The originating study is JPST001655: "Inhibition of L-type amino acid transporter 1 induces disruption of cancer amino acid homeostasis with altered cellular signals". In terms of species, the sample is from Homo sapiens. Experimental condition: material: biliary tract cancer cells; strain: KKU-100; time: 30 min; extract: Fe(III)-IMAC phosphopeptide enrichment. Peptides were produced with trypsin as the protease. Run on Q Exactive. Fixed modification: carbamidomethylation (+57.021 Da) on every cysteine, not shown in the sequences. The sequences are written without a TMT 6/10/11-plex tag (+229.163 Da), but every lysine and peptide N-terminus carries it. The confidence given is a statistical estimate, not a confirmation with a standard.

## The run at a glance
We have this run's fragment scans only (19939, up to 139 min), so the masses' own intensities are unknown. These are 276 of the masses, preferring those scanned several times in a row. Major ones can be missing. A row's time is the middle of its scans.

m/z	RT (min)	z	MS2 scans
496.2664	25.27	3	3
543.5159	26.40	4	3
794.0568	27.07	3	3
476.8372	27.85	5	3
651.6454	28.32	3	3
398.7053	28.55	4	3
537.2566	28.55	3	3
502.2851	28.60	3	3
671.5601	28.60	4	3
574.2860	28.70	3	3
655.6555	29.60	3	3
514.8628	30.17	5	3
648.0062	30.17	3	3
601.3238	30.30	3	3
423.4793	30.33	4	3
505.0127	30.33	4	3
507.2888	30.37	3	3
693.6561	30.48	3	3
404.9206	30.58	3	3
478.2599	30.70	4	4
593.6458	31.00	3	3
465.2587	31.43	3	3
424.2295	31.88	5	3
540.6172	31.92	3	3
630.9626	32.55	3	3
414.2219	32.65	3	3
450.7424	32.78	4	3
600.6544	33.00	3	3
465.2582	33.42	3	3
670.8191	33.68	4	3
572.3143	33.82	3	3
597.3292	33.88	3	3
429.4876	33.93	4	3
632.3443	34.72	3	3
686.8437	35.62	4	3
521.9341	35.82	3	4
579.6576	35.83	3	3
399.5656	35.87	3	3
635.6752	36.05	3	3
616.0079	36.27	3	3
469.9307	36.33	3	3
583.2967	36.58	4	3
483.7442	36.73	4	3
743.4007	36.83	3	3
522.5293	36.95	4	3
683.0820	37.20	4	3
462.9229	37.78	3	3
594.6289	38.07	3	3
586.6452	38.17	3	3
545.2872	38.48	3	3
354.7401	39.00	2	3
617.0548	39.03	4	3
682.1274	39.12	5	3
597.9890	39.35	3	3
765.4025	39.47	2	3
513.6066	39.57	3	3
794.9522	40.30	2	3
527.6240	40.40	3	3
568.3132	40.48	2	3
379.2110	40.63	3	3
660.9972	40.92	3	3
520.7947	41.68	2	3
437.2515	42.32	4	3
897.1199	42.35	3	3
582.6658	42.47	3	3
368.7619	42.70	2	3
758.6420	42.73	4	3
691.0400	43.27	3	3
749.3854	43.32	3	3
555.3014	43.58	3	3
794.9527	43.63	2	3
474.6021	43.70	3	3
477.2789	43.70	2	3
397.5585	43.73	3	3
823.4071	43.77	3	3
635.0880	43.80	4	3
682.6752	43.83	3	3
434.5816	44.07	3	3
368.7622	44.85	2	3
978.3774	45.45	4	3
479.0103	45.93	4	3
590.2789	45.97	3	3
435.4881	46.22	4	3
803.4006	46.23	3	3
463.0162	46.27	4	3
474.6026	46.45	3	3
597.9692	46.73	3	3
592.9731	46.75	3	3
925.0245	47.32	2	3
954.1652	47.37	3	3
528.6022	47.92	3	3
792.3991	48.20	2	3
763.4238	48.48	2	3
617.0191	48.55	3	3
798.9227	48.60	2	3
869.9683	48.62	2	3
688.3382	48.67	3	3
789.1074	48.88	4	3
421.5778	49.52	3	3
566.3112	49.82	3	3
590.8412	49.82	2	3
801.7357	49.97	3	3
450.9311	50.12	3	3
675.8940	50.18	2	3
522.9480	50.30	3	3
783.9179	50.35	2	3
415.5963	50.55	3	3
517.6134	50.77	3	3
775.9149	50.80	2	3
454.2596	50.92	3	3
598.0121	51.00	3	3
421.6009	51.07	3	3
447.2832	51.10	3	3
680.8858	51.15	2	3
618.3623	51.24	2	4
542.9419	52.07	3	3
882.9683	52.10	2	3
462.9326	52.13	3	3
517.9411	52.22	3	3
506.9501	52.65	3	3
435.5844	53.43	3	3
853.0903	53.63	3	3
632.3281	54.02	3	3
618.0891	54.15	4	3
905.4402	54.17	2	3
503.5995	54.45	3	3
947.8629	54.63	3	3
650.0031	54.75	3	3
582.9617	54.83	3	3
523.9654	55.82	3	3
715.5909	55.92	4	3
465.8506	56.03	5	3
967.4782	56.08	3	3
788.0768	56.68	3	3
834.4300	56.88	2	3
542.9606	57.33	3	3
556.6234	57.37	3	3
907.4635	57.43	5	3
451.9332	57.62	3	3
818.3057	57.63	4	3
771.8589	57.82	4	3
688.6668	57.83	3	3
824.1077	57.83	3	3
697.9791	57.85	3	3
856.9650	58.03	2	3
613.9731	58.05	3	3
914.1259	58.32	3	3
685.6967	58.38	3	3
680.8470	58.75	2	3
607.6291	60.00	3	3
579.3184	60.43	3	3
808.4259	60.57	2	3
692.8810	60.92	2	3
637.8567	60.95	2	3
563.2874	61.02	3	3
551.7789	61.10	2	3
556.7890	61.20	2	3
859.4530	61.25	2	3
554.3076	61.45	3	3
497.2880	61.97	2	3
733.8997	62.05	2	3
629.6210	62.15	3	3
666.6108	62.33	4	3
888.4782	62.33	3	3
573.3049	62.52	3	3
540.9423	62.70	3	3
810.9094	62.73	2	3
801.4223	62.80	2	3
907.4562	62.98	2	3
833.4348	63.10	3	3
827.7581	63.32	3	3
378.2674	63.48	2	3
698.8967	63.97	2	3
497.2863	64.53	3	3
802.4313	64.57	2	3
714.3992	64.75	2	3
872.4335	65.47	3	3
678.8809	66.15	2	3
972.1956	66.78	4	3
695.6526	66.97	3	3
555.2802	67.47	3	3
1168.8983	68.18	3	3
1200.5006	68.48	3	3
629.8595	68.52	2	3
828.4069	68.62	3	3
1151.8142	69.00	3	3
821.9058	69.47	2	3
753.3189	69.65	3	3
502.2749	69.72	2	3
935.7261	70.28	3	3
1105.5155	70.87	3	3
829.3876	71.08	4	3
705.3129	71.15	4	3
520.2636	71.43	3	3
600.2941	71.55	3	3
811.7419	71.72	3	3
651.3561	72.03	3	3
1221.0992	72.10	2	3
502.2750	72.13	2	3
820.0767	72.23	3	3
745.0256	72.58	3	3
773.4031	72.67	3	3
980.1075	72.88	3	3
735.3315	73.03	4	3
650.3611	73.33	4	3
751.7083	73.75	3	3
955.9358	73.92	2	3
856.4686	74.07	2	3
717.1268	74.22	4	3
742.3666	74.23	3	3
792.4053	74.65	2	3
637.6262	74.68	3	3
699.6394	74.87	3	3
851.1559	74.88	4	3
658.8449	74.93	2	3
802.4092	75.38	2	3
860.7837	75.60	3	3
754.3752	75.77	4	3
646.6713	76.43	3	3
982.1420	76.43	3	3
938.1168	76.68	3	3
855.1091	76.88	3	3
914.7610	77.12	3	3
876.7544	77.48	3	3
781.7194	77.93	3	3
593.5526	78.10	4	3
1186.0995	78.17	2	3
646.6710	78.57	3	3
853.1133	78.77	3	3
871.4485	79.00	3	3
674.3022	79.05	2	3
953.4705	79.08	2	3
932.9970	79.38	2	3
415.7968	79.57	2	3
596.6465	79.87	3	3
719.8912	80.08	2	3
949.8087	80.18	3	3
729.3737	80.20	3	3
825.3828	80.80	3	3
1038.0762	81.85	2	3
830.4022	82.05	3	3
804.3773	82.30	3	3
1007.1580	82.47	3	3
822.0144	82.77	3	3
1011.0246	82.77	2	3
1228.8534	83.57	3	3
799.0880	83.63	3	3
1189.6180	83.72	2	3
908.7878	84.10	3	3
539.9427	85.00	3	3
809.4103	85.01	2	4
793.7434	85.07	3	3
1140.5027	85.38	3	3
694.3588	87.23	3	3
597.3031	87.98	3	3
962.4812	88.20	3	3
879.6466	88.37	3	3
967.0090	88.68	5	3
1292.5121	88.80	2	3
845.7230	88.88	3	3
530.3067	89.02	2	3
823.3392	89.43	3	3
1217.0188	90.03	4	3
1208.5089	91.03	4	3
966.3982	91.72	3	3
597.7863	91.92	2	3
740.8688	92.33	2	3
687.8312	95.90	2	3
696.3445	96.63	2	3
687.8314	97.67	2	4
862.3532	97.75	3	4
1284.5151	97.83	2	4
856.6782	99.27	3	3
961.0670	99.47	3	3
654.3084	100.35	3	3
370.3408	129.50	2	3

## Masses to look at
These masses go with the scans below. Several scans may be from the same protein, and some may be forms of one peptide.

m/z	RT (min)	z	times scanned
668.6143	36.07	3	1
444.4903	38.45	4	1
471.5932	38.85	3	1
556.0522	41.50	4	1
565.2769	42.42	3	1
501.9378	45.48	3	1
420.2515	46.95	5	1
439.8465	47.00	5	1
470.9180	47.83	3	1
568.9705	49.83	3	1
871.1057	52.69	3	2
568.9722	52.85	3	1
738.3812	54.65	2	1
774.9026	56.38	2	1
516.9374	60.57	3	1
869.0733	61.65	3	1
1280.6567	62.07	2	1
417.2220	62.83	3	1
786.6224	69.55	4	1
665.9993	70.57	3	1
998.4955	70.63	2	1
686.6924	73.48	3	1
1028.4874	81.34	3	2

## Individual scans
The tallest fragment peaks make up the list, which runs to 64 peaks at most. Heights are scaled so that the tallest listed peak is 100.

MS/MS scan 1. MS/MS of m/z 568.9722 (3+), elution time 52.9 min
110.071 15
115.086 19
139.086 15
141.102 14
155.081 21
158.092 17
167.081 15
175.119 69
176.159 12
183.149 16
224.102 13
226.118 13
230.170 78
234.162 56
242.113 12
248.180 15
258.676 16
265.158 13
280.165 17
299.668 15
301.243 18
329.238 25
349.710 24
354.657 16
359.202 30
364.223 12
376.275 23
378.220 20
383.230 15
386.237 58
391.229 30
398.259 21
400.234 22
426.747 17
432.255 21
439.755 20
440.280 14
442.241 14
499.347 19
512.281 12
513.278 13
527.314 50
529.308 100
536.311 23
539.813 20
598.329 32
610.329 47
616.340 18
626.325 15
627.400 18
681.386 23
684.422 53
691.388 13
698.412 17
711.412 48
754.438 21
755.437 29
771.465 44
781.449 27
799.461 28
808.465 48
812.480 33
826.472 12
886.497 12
Likeliest peptide: RASPGTPLS[Phospho]PGSLR
Match confidence: 95%
Fragment assignments:
int PG: 155.081
y1-NH3: 158.092
y1: 175.119
int SPG-H2O: 224.102
intact tag: 230.170
int SPG: 242.113
y5++: 265.158
y6-H3PO4++: 299.668
b5++: 349.710
b6-H2O++: 391.229
b6++: 400.234
y4: 432.255
b7-H2O++: 439.755
b2-NH3: 440.280
y5-NH3: 512.281
b3-NH3: 527.314
y5: 529.308
precursor-H3PO4+++: 536.311
b9-H3PO4++: 539.813
y6-H3PO4: 598.329
b5-NH3: 681.386
b5: 698.412
y7-H3PO4: 711.412
a6: 771.465
b6-H2O: 781.449
b6: 799.461
y8-H3PO4: 808.465

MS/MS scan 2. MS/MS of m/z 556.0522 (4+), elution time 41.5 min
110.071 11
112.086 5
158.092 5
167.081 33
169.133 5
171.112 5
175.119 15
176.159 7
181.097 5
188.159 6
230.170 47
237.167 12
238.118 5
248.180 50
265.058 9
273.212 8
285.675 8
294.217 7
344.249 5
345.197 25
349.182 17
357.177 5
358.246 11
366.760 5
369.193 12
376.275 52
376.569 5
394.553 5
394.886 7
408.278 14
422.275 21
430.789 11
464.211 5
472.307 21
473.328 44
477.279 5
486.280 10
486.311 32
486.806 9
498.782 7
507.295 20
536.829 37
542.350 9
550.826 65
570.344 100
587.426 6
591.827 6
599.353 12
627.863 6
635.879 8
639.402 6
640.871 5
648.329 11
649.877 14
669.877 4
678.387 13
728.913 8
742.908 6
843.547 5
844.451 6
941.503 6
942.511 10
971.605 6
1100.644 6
Likeliest peptide: KQQQEPTGEPS[Phospho]PK
Match confidence: 99%
Fragment assignments:
intact tag: 230.170
y2++: 237.167
b1++: 294.217
b2++: 358.246
y4++: 369.193
y1: 376.275
b3++: 422.275
y2: 473.328
y3-H3PO4: 542.350
b5++: 550.826
b1: 587.426
b6++: 599.353
y4-H3PO4: 639.402
b7-H2O++: 640.871
b7++: 649.877
b8-NH3++: 669.877
b8++: 678.387
b9++: 742.908
b3: 843.547
b4: 971.605
b5: 1100.644

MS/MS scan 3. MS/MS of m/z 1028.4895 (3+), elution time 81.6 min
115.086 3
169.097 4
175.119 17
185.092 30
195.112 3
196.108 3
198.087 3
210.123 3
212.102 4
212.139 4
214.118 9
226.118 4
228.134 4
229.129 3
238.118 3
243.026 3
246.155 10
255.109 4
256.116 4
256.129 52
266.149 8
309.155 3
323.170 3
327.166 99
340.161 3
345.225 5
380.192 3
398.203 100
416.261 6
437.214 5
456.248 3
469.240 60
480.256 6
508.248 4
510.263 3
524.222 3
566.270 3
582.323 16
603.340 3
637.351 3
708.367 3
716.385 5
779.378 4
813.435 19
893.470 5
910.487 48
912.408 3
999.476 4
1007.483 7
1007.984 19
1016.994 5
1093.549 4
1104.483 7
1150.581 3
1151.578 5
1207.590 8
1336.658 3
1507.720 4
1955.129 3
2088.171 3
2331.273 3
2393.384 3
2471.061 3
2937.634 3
Likeliest peptide: no confident match

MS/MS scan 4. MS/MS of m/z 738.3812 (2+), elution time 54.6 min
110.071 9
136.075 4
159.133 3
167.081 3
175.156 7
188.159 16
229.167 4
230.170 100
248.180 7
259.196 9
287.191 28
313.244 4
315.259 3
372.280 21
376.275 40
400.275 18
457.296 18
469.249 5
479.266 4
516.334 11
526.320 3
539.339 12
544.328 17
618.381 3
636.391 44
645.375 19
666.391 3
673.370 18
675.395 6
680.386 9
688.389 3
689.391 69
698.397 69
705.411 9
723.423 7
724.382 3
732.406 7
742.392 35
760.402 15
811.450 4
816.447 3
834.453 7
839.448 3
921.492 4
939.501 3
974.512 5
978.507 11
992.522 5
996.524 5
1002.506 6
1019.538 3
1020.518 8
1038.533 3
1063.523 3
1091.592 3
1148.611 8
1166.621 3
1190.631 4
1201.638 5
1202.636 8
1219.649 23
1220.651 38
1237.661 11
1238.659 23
Likeliest peptide: GLGSES[Phospho]PYK
Match confidence: 99%
Fragment assignments:
immonium Y: 136.075
intact tag: 230.170
a1: 259.196
b1: 287.191
a2: 372.280
y1: 376.275
b2: 400.275
b3: 457.296
a4: 516.334
b4-H2O: 526.320
y2: 539.339
b4: 544.328
y3-H2O: 618.381
y3: 636.391
a5: 645.375
b5: 673.370
precursor-H3PO4++: 689.391
y4-H3PO4: 705.411
b6-H3PO4: 742.392
y5-H3PO4: 834.453
b7-H3PO4: 839.448
y6-H3PO4: 921.492
y7-H3PO4: 978.507
b8-H3PO4: 1002.506
y8-H3PO4: 1091.592

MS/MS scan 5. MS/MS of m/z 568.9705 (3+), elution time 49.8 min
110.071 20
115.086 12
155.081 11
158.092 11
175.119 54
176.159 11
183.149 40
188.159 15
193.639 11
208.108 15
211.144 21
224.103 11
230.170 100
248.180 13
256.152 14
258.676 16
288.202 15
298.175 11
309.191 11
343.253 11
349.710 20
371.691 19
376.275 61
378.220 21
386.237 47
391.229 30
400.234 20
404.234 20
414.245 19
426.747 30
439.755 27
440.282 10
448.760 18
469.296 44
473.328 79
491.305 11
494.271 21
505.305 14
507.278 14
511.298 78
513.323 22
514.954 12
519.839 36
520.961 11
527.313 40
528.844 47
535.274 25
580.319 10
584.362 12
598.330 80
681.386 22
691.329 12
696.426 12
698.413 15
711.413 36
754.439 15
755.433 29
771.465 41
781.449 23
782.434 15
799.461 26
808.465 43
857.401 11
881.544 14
Same precursor as scan 1, but 3 min earlier. A modification may sit on another residue here, which would move the fragments between the two sites. Recurring here: scan 1's b5, b5++, b6, b6++ and y1.
Likeliest peptide: RASPGTPLSPGS[Phospho]LR
Match confidence: 98%
Fragment assignments:
y1-NH3: 158.092
y1: 175.119
b1++: 193.639
intact tag: 230.170
y5-H3PO4++: 256.152
y2: 288.202
int PLS: 298.175
b5++: 349.710
b6-H2O++: 391.229
b6++: 400.234
y4-H3PO4: 414.245
b7-H2O++: 439.755
b2-NH3: 440.282
b7++: 448.760
b8++: 505.305
y5-H3PO4: 511.298
b3-NH3: 527.313
y6-H3PO4: 598.330
b5-NH3: 681.386
b5: 698.413
y7-H3PO4: 711.413
a6: 771.465
b6-H2O: 781.449
b6-NH3: 782.434
b6: 799.461
y8-H3PO4: 808.465

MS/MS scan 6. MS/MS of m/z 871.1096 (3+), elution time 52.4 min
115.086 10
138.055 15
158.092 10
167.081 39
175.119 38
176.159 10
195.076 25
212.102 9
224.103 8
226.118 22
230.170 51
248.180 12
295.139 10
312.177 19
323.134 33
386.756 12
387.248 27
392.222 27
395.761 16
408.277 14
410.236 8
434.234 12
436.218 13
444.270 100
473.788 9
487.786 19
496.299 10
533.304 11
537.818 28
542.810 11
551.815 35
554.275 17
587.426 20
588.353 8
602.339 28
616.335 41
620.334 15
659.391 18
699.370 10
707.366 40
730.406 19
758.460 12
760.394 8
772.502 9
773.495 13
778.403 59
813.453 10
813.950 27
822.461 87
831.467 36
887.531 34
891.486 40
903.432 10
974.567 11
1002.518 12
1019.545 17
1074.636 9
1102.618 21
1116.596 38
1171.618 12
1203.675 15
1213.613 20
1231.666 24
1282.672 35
Likeliest peptide: not identified

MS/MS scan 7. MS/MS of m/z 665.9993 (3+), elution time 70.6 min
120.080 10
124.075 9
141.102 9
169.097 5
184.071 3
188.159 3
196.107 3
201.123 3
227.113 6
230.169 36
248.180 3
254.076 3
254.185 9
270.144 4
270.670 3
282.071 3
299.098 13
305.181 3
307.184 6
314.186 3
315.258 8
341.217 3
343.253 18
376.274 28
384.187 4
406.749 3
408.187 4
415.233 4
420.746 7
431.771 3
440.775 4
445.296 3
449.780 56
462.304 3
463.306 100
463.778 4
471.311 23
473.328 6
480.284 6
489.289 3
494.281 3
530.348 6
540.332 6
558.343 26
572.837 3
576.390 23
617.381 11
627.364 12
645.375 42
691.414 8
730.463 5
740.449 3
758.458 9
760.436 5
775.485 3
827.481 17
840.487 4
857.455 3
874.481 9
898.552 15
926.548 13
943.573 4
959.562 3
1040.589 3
Likeliest peptide: IQSSLS[Phospho]VNS[Phospho]DISK
Match confidence: 99%
Fragment assignments:
int SL: 201.123
intact tag: 230.169
a1: 315.258
b1: 343.253
y1: 376.274
y2-H2O: 445.296
y2: 463.306
b2: 471.311
a3: 530.348
b3-H2O: 540.332
b3: 558.343
y3: 576.390
a4: 617.381
b4-H2O: 627.364
b4: 645.375
y4: 691.414
a5: 730.463
b5-H2O: 740.449
b5: 758.458
y5-H3PO4: 760.436
b6-H3PO4: 827.481
y6-H3PO4: 874.481
b7-H3PO4: 926.548
b8-H3PO4: 1040.589

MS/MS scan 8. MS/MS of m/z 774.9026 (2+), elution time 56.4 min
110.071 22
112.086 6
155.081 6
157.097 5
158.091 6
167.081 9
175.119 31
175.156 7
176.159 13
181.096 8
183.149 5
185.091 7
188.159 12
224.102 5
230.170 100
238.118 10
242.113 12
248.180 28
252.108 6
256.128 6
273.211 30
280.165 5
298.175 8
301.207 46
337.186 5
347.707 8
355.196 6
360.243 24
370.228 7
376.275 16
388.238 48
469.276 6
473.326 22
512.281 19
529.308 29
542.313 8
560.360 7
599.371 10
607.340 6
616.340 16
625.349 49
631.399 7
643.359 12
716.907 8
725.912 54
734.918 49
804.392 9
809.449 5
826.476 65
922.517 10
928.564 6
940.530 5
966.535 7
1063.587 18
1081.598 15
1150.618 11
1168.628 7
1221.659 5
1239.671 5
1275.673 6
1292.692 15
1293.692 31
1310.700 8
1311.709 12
Compared with scan 1, the neutral mass is about 156.10 Da lighter. The peaks in common include scan 1's y1 and y5. Moved by the same mass: that scan's b5 to 542.313 (b4 here).
Likeliest peptide: ASPGT[Phospho]PLSPGSLR
Match confidence: 99%
Fragment assignments:
immonium R-NH3: 112.086
int PG: 155.081
int SP-CO: 157.097
y1-NH3: 158.091
int SP-H2O: 167.081
y1: 175.119
int SP: 185.091
int SPG-H2O: 224.102
intact tag: 230.170
int SPG: 242.113
a1: 273.211
int PLS-H2O: 280.165
int PLS: 298.175
b1: 301.207
int LSPG: 355.196
a2: 360.243
b2-H2O: 370.228
b2: 388.238
y5-NH3: 512.281
y5: 529.308
b4: 542.313
y6: 616.340
b5-H3PO4: 625.349
precursor-H3PO4++: 725.912
y8-NH3: 809.449
y8: 826.476
b8-H3PO4: 922.517
y10-H3PO4: 966.535
y11-H3PO4: 1063.587
y12-H3PO4: 1150.618

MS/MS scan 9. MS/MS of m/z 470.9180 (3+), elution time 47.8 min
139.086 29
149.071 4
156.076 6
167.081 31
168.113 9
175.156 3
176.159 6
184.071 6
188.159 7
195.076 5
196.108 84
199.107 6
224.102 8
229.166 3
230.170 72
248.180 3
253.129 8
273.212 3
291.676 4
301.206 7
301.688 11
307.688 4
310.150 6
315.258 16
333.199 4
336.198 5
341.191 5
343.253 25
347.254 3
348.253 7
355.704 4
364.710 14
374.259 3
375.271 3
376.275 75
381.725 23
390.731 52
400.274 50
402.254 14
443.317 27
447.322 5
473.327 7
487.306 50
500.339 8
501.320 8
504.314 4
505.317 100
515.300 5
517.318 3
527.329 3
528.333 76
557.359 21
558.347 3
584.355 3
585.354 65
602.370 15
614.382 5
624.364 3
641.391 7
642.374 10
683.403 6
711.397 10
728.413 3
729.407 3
Likeliest peptide: LGAGGGS[Phospho]PEK
Match confidence: 99%
Fragment assignments:
intact tag: 230.170
y3++: 301.688
a1: 315.258
y4-H3PO4++: 336.198
b1: 343.253
y5-H3PO4++: 364.710
y1: 376.275
b2: 400.274
a3: 443.317
y2-H2O: 487.306
a4: 500.339
y2: 505.317
b4: 528.333
a5: 557.359
y3-H2O: 584.355
b5: 585.354
y3: 602.370
a6: 614.382
b6-H2O: 624.364
b6: 642.374
b7-H3PO4: 711.397
y5-H3PO4: 728.413

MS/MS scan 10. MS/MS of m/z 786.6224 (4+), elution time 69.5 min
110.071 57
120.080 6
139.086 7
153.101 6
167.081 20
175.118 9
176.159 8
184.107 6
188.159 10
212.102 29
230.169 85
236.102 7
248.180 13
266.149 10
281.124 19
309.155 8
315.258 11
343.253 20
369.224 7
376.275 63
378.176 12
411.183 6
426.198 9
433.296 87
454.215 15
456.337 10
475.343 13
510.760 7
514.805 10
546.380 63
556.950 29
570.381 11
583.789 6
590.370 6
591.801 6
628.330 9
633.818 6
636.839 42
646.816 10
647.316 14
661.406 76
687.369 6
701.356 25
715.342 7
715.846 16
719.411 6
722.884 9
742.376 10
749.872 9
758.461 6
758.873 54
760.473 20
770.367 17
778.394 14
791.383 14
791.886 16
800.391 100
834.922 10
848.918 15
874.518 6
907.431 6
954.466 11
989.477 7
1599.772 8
Likeliest peptide: LLNSTNREDEDT[Phospho]PPNS[Phospho]PNVDLGK
Match confidence: 99%
Fragment assignments:
int PN-CO: 184.107
int PN: 212.102
intact tag: 230.169
int PPN: 309.155
a1: 315.258
b1: 343.253
y1: 376.275
int PNVD: 426.198
y2: 433.296
b2: 456.337
b7++: 514.805
y3: 546.380
b3: 570.381
b9-NH3++: 628.330
b9++: 636.839
y4: 661.406
b10++: 701.356
y11-NH3++: 715.342
b11-H2O++: 749.872
b5: 758.461
b11++: 758.873
y5: 760.473
b12-H3PO4++: 800.391
b13-H3PO4++: 848.918
y6: 874.518
b15-H3PO4++: 954.466
b12-H3PO4: 1599.772

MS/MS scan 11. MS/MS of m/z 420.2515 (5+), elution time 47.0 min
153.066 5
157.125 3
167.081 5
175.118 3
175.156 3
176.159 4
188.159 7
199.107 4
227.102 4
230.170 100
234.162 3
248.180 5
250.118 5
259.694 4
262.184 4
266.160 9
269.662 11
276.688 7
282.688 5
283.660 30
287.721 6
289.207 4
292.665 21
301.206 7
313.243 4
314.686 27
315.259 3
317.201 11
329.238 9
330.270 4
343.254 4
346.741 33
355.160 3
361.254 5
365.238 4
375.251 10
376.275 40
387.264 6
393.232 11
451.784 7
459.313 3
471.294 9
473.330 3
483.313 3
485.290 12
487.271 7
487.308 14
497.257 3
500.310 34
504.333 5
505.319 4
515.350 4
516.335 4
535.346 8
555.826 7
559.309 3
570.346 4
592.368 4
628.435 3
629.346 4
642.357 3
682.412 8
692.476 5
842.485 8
Likeliest peptide: SES[Dehydrated]PKEPEQLRK
Match confidence: 75%
Other contenders: S[Dehydrated]ESPKEPEQLRK (5%); SE[Dehydrated]SPKEPEQLRK (5%)
Fragment assignments under the best match:
intact tag: 230.170
a1: 289.207
b1: 317.201
int PEQ: 355.160
y1: 376.275
y4++: 387.264
y5++: 451.784
b5++: 485.290
a3: 487.271
b3-H2O: 497.257
y6++: 500.310
y2-NH3: 515.350
y7-H2O++: 555.826
y3-NH3: 628.435

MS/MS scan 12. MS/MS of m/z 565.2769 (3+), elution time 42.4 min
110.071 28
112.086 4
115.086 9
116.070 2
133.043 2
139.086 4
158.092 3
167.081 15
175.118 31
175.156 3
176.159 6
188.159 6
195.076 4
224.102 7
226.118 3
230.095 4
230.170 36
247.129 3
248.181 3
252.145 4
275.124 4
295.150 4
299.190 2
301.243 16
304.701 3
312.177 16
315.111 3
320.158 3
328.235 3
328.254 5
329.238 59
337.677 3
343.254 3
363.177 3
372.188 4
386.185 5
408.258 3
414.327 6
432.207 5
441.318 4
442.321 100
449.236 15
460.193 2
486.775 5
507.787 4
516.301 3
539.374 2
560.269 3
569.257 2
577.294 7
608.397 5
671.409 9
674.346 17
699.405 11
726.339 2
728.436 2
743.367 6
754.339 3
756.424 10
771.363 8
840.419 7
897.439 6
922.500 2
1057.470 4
Likeliest peptide: VLPCGPS[Phospho]PQHHR
Match confidence: 99%
Fragment assignments:
immonium H: 110.071
immonium R-NH3: 112.086
immonium C(cam): 133.043
y1-NH3: 158.092
y1: 175.118
int PQ: 226.118
intact tag: 230.170
int HH-CO: 247.129
int HH: 275.124
y2-NH3: 295.150
a1: 301.243
y2: 312.177
int PCG: 315.111
b1: 329.238
y5++: 337.677
int PQH: 363.177
y6-H3PO4++: 372.188
a2: 414.327
y3-NH3: 432.207
b2: 442.321
y3: 449.236
b3: 539.374
y4-NH3: 560.269
y4: 577.294
a4: 671.409
y5: 674.346
b4: 699.405
y6-H3PO4: 743.367
b5: 756.424
y7-H3PO4: 840.419
y8-H3PO4: 897.439
b7-H3PO4: 922.500
y9-H3PO4: 1057.470

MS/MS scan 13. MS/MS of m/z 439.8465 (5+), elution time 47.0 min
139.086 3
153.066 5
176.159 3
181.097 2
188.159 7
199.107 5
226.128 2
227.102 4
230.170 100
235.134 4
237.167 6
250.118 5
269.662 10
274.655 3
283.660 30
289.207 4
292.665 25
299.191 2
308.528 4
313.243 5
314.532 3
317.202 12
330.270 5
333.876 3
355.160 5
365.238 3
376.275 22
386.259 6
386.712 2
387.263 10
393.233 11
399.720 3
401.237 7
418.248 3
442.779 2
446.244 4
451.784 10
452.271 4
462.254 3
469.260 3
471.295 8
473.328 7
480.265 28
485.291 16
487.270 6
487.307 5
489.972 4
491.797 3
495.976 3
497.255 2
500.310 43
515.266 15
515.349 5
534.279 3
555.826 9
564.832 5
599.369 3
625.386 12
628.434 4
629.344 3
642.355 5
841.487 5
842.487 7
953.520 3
Likeliest peptide: SES[Phospho]PKEPEQLRK
Match confidence: 99%
Fragment assignments:
intact tag: 230.170
a1: 289.207
b1: 317.202
y6+++: 333.876
int PEQ: 355.160
y1: 376.275
y4++: 387.263
a2: 418.248
y5-H2O++: 442.779
b2: 446.244
y5++: 451.784
b5-H3PO4++: 485.291
y6-NH3++: 491.797
y8+++: 495.976
y6++: 500.310
b3-H3PO4: 515.266
y2-NH3: 515.349
b5++: 534.279
y7-H2O++: 555.826
y7++: 564.832
y3-NH3: 628.434

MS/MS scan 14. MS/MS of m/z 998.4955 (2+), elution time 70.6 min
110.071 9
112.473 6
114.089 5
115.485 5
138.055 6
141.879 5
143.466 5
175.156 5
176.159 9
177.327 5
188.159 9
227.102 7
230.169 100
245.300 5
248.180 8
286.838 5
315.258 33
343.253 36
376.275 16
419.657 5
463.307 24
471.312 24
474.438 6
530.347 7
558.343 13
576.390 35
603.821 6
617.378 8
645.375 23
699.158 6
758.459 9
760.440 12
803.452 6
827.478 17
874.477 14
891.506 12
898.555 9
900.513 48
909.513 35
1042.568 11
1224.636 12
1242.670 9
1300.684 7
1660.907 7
Same neutral mass as scan 7, at another charge and at about the same time. Shared peaks include that scan's b1, b2, b3, b4, b5, y1, y2 and y3.
Likeliest peptide: IQSSLS[Phospho]VNS[Phospho]DISK
Match confidence: 99%
Fragment assignments:
intact tag: 230.169
a1: 315.258
b1: 343.253
y1: 376.275
y2: 463.307
b2: 471.312
a3: 530.347
b3: 558.343
y3: 576.390
a4: 617.378
b4: 645.375
b5: 758.459
y5-H3PO4: 760.440
b6-H3PO4: 827.478
y6-H3PO4: 874.477

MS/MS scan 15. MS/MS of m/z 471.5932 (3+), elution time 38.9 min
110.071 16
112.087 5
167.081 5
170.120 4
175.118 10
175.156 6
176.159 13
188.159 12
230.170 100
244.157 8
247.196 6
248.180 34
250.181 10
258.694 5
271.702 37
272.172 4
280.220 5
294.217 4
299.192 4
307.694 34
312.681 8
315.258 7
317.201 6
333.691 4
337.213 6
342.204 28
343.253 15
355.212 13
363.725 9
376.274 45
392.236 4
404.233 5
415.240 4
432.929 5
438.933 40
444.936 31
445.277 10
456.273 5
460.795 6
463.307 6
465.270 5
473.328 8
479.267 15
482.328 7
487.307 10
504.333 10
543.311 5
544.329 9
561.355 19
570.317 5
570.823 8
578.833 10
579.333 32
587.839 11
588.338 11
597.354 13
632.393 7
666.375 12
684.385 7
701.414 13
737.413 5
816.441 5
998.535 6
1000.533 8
Likeliest peptide: IRDS[Phospho]AGQK
Match confidence: 99%
Fragment assignments:
immonium R-NH3: 112.087
intact tag: 230.170
y2-NH3++: 244.157
b2++: 250.181
b3++: 307.694
a1: 315.258
b4-H3PO4++: 342.204
b1: 343.253
y1: 376.274
precursor-H3PO4+++: 438.933
b2-NH3: 482.328
y2-NH3: 487.307
y2: 504.333
y3-NH3: 544.329
y3: 561.355
b3-NH3: 597.354
y4: 632.393
y5-H3PO4: 701.414
y6-H3PO4: 816.441

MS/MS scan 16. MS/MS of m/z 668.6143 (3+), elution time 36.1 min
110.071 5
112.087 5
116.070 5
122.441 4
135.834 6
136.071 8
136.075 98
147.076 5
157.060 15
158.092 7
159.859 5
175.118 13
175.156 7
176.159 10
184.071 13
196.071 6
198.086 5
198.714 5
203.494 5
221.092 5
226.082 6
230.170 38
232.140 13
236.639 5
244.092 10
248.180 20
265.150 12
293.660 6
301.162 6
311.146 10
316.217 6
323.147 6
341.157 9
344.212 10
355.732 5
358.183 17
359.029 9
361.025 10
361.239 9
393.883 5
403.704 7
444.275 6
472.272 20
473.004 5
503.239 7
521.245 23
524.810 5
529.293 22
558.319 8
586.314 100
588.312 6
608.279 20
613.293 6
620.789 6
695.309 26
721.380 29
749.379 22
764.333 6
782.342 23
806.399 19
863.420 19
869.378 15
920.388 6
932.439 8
Likeliest peptide: NQGGYGGSSSSSSYGS[Phospho]GR
Match confidence: 99%
Fragment assignments:
immonium R-NH3: 112.087
immonium Y: 136.075
y1-NH3: 158.092
y1: 175.118
int GY: 221.092
intact tag: 230.170
y2: 232.140
y3-H3PO4: 301.162
a1: 316.217
b1: 344.212
y4-H3PO4: 358.183
a2: 444.275
b2: 472.272
y5-H3PO4: 521.245
b3: 529.293
a4: 558.319
b4: 586.314
y6-H3PO4: 608.279
y7-H3PO4: 695.309
a5: 721.380
b5: 749.379
y8-H3PO4: 782.342
b6: 806.399
b7: 863.420
y9-H3PO4: 869.378
b8-H2O: 932.439

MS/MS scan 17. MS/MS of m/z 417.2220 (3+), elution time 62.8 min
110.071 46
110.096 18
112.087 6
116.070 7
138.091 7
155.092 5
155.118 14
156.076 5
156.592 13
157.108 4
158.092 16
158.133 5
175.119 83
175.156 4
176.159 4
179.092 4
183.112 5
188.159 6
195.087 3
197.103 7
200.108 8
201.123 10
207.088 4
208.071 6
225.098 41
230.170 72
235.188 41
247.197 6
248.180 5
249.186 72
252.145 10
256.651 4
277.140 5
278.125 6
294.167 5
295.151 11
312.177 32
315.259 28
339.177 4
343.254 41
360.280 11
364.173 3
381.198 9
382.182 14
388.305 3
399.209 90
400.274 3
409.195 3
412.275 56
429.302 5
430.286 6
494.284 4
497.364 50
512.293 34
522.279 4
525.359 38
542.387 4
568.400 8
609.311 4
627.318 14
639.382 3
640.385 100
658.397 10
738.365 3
Likeliest peptide: LS[Phospho]LDLSHR
Match confidence: 99%
Fragment assignments:
immonium H: 110.071
immonium R-NH3: 112.087
y2++: 156.592
y1-H2O: 157.108
y1-NH3: 158.092
y1: 175.119
int LS-H2O: 183.112
int SH-CO: 197.103
y3++: 200.108
int LS: 201.123
int SH-H2O: 207.088
int SH: 225.098
intact tag: 230.170
y4++: 256.651
y2-H2O: 294.167
y2-NH3: 295.151
y2: 312.177
a1: 315.259
b1: 343.254
y3-H2O: 381.198
y3-NH3: 382.182
y3: 399.209
b2-H3PO4: 412.275
y4-H2O: 494.284
y4: 512.293
b3-H3PO4: 525.359
y5-H2O: 609.311
y5: 627.318
b4-H3PO4: 640.385
b4: 738.365

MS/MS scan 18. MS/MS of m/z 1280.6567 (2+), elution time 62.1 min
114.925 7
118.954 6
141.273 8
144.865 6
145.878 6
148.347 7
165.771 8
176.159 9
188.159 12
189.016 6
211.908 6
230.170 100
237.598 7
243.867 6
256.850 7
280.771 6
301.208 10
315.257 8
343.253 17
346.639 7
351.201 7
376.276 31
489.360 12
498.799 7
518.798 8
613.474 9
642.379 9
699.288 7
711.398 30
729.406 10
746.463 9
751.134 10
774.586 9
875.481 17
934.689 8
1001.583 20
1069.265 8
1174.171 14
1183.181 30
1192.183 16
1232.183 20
Against scan 9, the neutral mass is about 1149.57 Da heavier. Shared peaks include scan 9's b1, b6 and y1.
Likeliest peptide: LGAGGGS[Phospho]PEKS[Phospho]PSAQELK
Match confidence: 85%
Other contenders: LGAGGGSPEKS[Phospho]PS[Phospho]AQELK (5%)
Fragment assignments under the best match:
intact tag: 230.170
a1: 315.257
b1: 343.253
y1: 376.276
y2: 489.360
b6: 642.379
b7-H3PO4: 711.398
y4: 746.463
y7: 1001.583

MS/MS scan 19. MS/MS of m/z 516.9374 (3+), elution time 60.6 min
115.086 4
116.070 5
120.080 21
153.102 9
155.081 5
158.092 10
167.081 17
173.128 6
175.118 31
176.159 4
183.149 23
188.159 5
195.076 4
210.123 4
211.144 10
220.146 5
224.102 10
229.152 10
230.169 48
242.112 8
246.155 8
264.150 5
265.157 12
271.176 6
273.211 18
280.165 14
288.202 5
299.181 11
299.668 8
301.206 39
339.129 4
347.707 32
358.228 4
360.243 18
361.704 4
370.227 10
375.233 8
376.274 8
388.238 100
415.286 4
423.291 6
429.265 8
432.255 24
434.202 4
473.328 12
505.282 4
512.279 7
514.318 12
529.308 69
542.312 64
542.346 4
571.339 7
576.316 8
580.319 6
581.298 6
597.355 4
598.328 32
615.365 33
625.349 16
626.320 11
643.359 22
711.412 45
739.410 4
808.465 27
The same neutral mass as scan 8, at another charge, but 4 min later. A modification may sit on another residue here, which would move the fragments between the two sites. Shared peaks include that scan's b1, b2, b4, y1 and y5.
Likeliest peptide: ASPGTPLS[Phospho]PGSLR
Match confidence: 99%
Fragment assignments:
int PG: 155.081
y1-NH3: 158.092
y1: 175.118
int PL-CO: 183.149
int PL: 211.144
int SPG-H2O: 224.102
intact tag: 230.169
int SPG: 242.112
y5++: 265.157
y2-NH3: 271.176
a1: 273.211
y2: 288.202
y6-H3PO4++: 299.668
b1: 301.206
a2: 360.243
b2-H2O: 370.227
y3: 375.233
b2: 388.238
y4: 432.255
y5-NH3: 512.279
a4: 514.318
y5: 529.308
b4: 542.312
y6-H3PO4: 598.328
a5: 615.365
b5-H2O: 625.349
b5: 643.359
y7-H3PO4: 711.412
y8-H3PO4: 808.465

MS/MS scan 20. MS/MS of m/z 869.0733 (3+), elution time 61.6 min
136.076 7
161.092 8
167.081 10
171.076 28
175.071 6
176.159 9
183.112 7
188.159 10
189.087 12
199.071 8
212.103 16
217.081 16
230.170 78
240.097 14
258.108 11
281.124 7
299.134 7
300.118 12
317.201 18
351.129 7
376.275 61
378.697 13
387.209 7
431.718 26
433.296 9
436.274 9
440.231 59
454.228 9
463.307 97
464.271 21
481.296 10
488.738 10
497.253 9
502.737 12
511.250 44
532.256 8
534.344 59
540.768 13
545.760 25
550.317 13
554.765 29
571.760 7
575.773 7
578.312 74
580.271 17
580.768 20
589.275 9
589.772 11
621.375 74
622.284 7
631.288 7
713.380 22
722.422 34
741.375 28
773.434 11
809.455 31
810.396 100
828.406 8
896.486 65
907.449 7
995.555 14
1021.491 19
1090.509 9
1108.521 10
Likeliest peptide: SFNYS[Phospho]PNSSTSEVSSTSASK
Match confidence: 98%
Fragment assignments:
immonium Y: 136.076
int ST-CO: 161.092
int ST-H2O: 171.076
int SS: 175.071
int ST: 189.087
int SE-H2O: 199.071
int PN: 212.103
int SE: 217.081
intact tag: 230.170
int PNS-H2O: 281.124
int PNS: 299.134
b1: 317.201
y1: 376.275
a2: 436.274
y7-NH3++: 440.231
y2: 463.307
b2: 464.271
y3: 534.344
a3: 550.317
b3: 578.312
y4: 621.375
a4: 713.380
y5: 722.422
b4: 741.375
y6: 809.455
b5-H3PO4: 810.396
y7: 896.486
b6-H3PO4: 907.449
y8: 995.555
b7-H3PO4: 1021.491
b8-H3PO4: 1108.521

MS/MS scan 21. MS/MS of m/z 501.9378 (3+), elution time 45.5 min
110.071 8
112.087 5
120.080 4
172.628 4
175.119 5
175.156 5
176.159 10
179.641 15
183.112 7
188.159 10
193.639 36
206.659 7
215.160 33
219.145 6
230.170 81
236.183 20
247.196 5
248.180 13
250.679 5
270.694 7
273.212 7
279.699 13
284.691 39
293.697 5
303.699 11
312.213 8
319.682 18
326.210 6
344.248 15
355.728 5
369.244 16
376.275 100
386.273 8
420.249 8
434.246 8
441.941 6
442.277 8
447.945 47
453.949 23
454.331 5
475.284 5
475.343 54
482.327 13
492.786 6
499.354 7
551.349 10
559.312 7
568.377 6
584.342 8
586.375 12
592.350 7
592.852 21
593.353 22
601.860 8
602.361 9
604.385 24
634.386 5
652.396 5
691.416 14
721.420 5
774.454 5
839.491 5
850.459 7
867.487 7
Likeliest peptide: RLS[Phospho]M[Oxidation]SEVK
Match confidence: 99%
Fragment assignments:
immonium R-NH3: 112.087
b1++: 193.639
intact tag: 230.170
b3-H3PO4++: 284.691
y1: 376.275
b1: 386.273
y2: 475.343
b2-NH3: 482.327
b2: 499.354
b3-H3PO4: 568.377
y3-H2O: 586.375
y3: 604.385
y4: 691.416
y5-CH4SO: 774.454

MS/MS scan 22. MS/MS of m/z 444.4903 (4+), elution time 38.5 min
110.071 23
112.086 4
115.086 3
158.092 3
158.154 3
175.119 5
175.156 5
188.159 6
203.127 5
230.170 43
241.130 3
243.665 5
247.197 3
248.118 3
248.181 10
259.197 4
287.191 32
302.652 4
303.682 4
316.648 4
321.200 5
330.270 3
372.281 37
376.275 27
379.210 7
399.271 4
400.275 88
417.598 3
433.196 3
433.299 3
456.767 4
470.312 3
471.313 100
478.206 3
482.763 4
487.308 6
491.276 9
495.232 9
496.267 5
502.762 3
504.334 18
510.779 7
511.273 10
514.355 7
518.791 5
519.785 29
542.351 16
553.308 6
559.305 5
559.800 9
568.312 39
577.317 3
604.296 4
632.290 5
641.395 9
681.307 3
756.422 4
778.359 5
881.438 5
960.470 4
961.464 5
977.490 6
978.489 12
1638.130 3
Likeliest peptide: GLAAPGS[Phospho]RDHQK
Match confidence: 99%
Fragment assignments:
immonium H: 110.071
immonium R-NH3: 112.086
intact tag: 230.170
a1: 259.197
b1: 287.191
y3++: 321.200
a2: 372.281
y1: 376.275
b2: 400.275
y5++: 456.767
b3: 471.313
y2-NH3: 487.308
y6-H3PO4++: 491.276
y2: 504.334
a4: 514.355
b9-H3PO4++: 518.791
y7-H3PO4++: 519.785
b4: 542.351
y8-H3PO4++: 568.312
y3: 641.395
y4: 756.422

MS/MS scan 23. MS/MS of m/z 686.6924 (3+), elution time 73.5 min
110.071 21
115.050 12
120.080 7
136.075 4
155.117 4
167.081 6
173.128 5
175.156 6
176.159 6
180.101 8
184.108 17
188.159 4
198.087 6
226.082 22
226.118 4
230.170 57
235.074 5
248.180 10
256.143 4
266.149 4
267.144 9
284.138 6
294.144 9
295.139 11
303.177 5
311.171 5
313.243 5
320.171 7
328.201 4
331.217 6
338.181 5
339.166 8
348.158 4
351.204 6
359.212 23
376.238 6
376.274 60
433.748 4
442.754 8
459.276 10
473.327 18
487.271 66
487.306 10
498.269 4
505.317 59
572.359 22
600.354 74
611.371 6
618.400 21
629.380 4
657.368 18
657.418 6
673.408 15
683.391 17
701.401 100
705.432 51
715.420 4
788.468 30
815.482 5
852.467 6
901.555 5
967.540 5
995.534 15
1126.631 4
Likeliest peptide: EQLTPS[Phospho]QIM[Oxidation]SLEK
Match confidence: 99%
Fragment assignments:
intact tag: 230.170
int M[Oxidation]S: 235.074
a1: 331.217
int IM[Oxidation]S: 348.158
b1: 359.212
y1: 376.274
a2: 459.276
b2: 487.271
y2-H2O: 487.306
y2: 505.317
a3: 572.359
b3: 600.354
y3: 618.400
a4: 673.408
b4-H2O: 683.391
b4: 701.401
y4: 705.432
y5-CH4SO: 788.468
y5: 852.467
y6-CH4SO: 901.555
b7-H3PO4: 995.534

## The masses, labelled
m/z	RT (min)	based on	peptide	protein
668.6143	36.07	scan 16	NQGGYGGSSSSSSYGS[Phospho]GR	HNRNPA1 (or a close relative)
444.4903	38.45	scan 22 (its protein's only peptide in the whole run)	GLAAPGS[Phospho]RDHQK	TMEM41B (rests on one peptide)
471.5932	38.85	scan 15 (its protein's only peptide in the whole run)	IRDS[Phospho]AGQK	PGD (rests on one peptide)
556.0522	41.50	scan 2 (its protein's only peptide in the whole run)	KQQQEPTGEPS[Phospho]PK	HMGA2 (rests on one peptide)
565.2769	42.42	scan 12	VLPCGPS[Phospho]PQHHR	FGD1
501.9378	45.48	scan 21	RLS[Phospho]M[Oxidation]SEVK	DLG5
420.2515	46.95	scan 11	SES[Dehydrated]PKEPEQLRK (site uncertain)	HNRNPA1 (or a close relative)
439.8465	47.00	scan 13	SES[Phospho]PKEPEQLRK	HNRNPA1 (or a close relative)
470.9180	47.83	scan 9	LGAGGGS[Phospho]PEK	STUB1
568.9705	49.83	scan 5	RASPGTPLSPGS[Phospho]LR	SLCO4A1
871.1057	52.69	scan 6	unassigned	-
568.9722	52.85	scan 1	RASPGTPLS[Phospho]PGSLR	SLCO4A1
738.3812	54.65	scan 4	GLGSES[Phospho]PYK	RPRD2
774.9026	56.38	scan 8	ASPGT[Phospho]PLSPGSLR	SLCO4A1
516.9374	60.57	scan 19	ASPGTPLS[Phospho]PGSLR	SLCO4A1
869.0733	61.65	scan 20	SFNYS[Phospho]PNSSTSEVSSTSASK	RPRD2
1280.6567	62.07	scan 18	LGAGGGS[Phospho]PEKS[Phospho]PSAQELK (site uncertain)	STUB1
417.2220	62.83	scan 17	LS[Phospho]LDLSHR	DLG5
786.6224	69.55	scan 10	LLNSTNREDEDT[Phospho]PPNS[Phospho]PNVDLGK	FGD1
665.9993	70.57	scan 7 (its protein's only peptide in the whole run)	IQSSLS[Phospho]VNS[Phospho]DISK	MDFIC (rests on one peptide)
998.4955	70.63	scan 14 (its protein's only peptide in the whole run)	IQSSLS[Phospho]VNS[Phospho]DISK	MDFIC (rests on one peptide)
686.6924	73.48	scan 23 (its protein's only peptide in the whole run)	EQLTPS[Phospho]QIM[Oxidation]SLEK	TFAM (rests on one peptide)
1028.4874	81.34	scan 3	unassigned	-

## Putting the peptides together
- Scans 1, 5, 8 and 19: 2 peptides of Solute carrier organic anion transporter family member 4A1 (SLCO4A1, Q96BD0). These scans cover residues 32-45 of its 722 residues.
- Scans 4 and 20: 2 peptides of Regulation of nuclear pre-mRNA domain-containing protein 2 (RPRD2, Q5VT52). These scans cover residues 589-608 and 793-801 of its 1461 residues.
- Scans 9 and 18: 2 peptides of E3 ubiquitin-protein ligase CHIP (STUB1, Q9UNE7). These scans cover residues 13-30 of its 303 residues.
- Scans 10 and 12: 2 peptides of FYVE, RhoGEF and PH domain-containing protein 1 (FGD1, P98174). These scans cover residues 76-87 and 700-722 of its 961 residues.
- Scans 11, 13 and 16: 2 peptides of Heterogeneous nuclear ribonucleoprotein A1 (HNRNPA1, P09651). These scans cover residues 4-15 and 353-370 of its 372 residues. Each could also come from a close relative.
- Scans 17 and 21: 2 peptides of Disks large homolog 5 (DLG5, Q8TDM6). These scans cover residues 1231-1238 and 1664-1671 of its 1919 residues.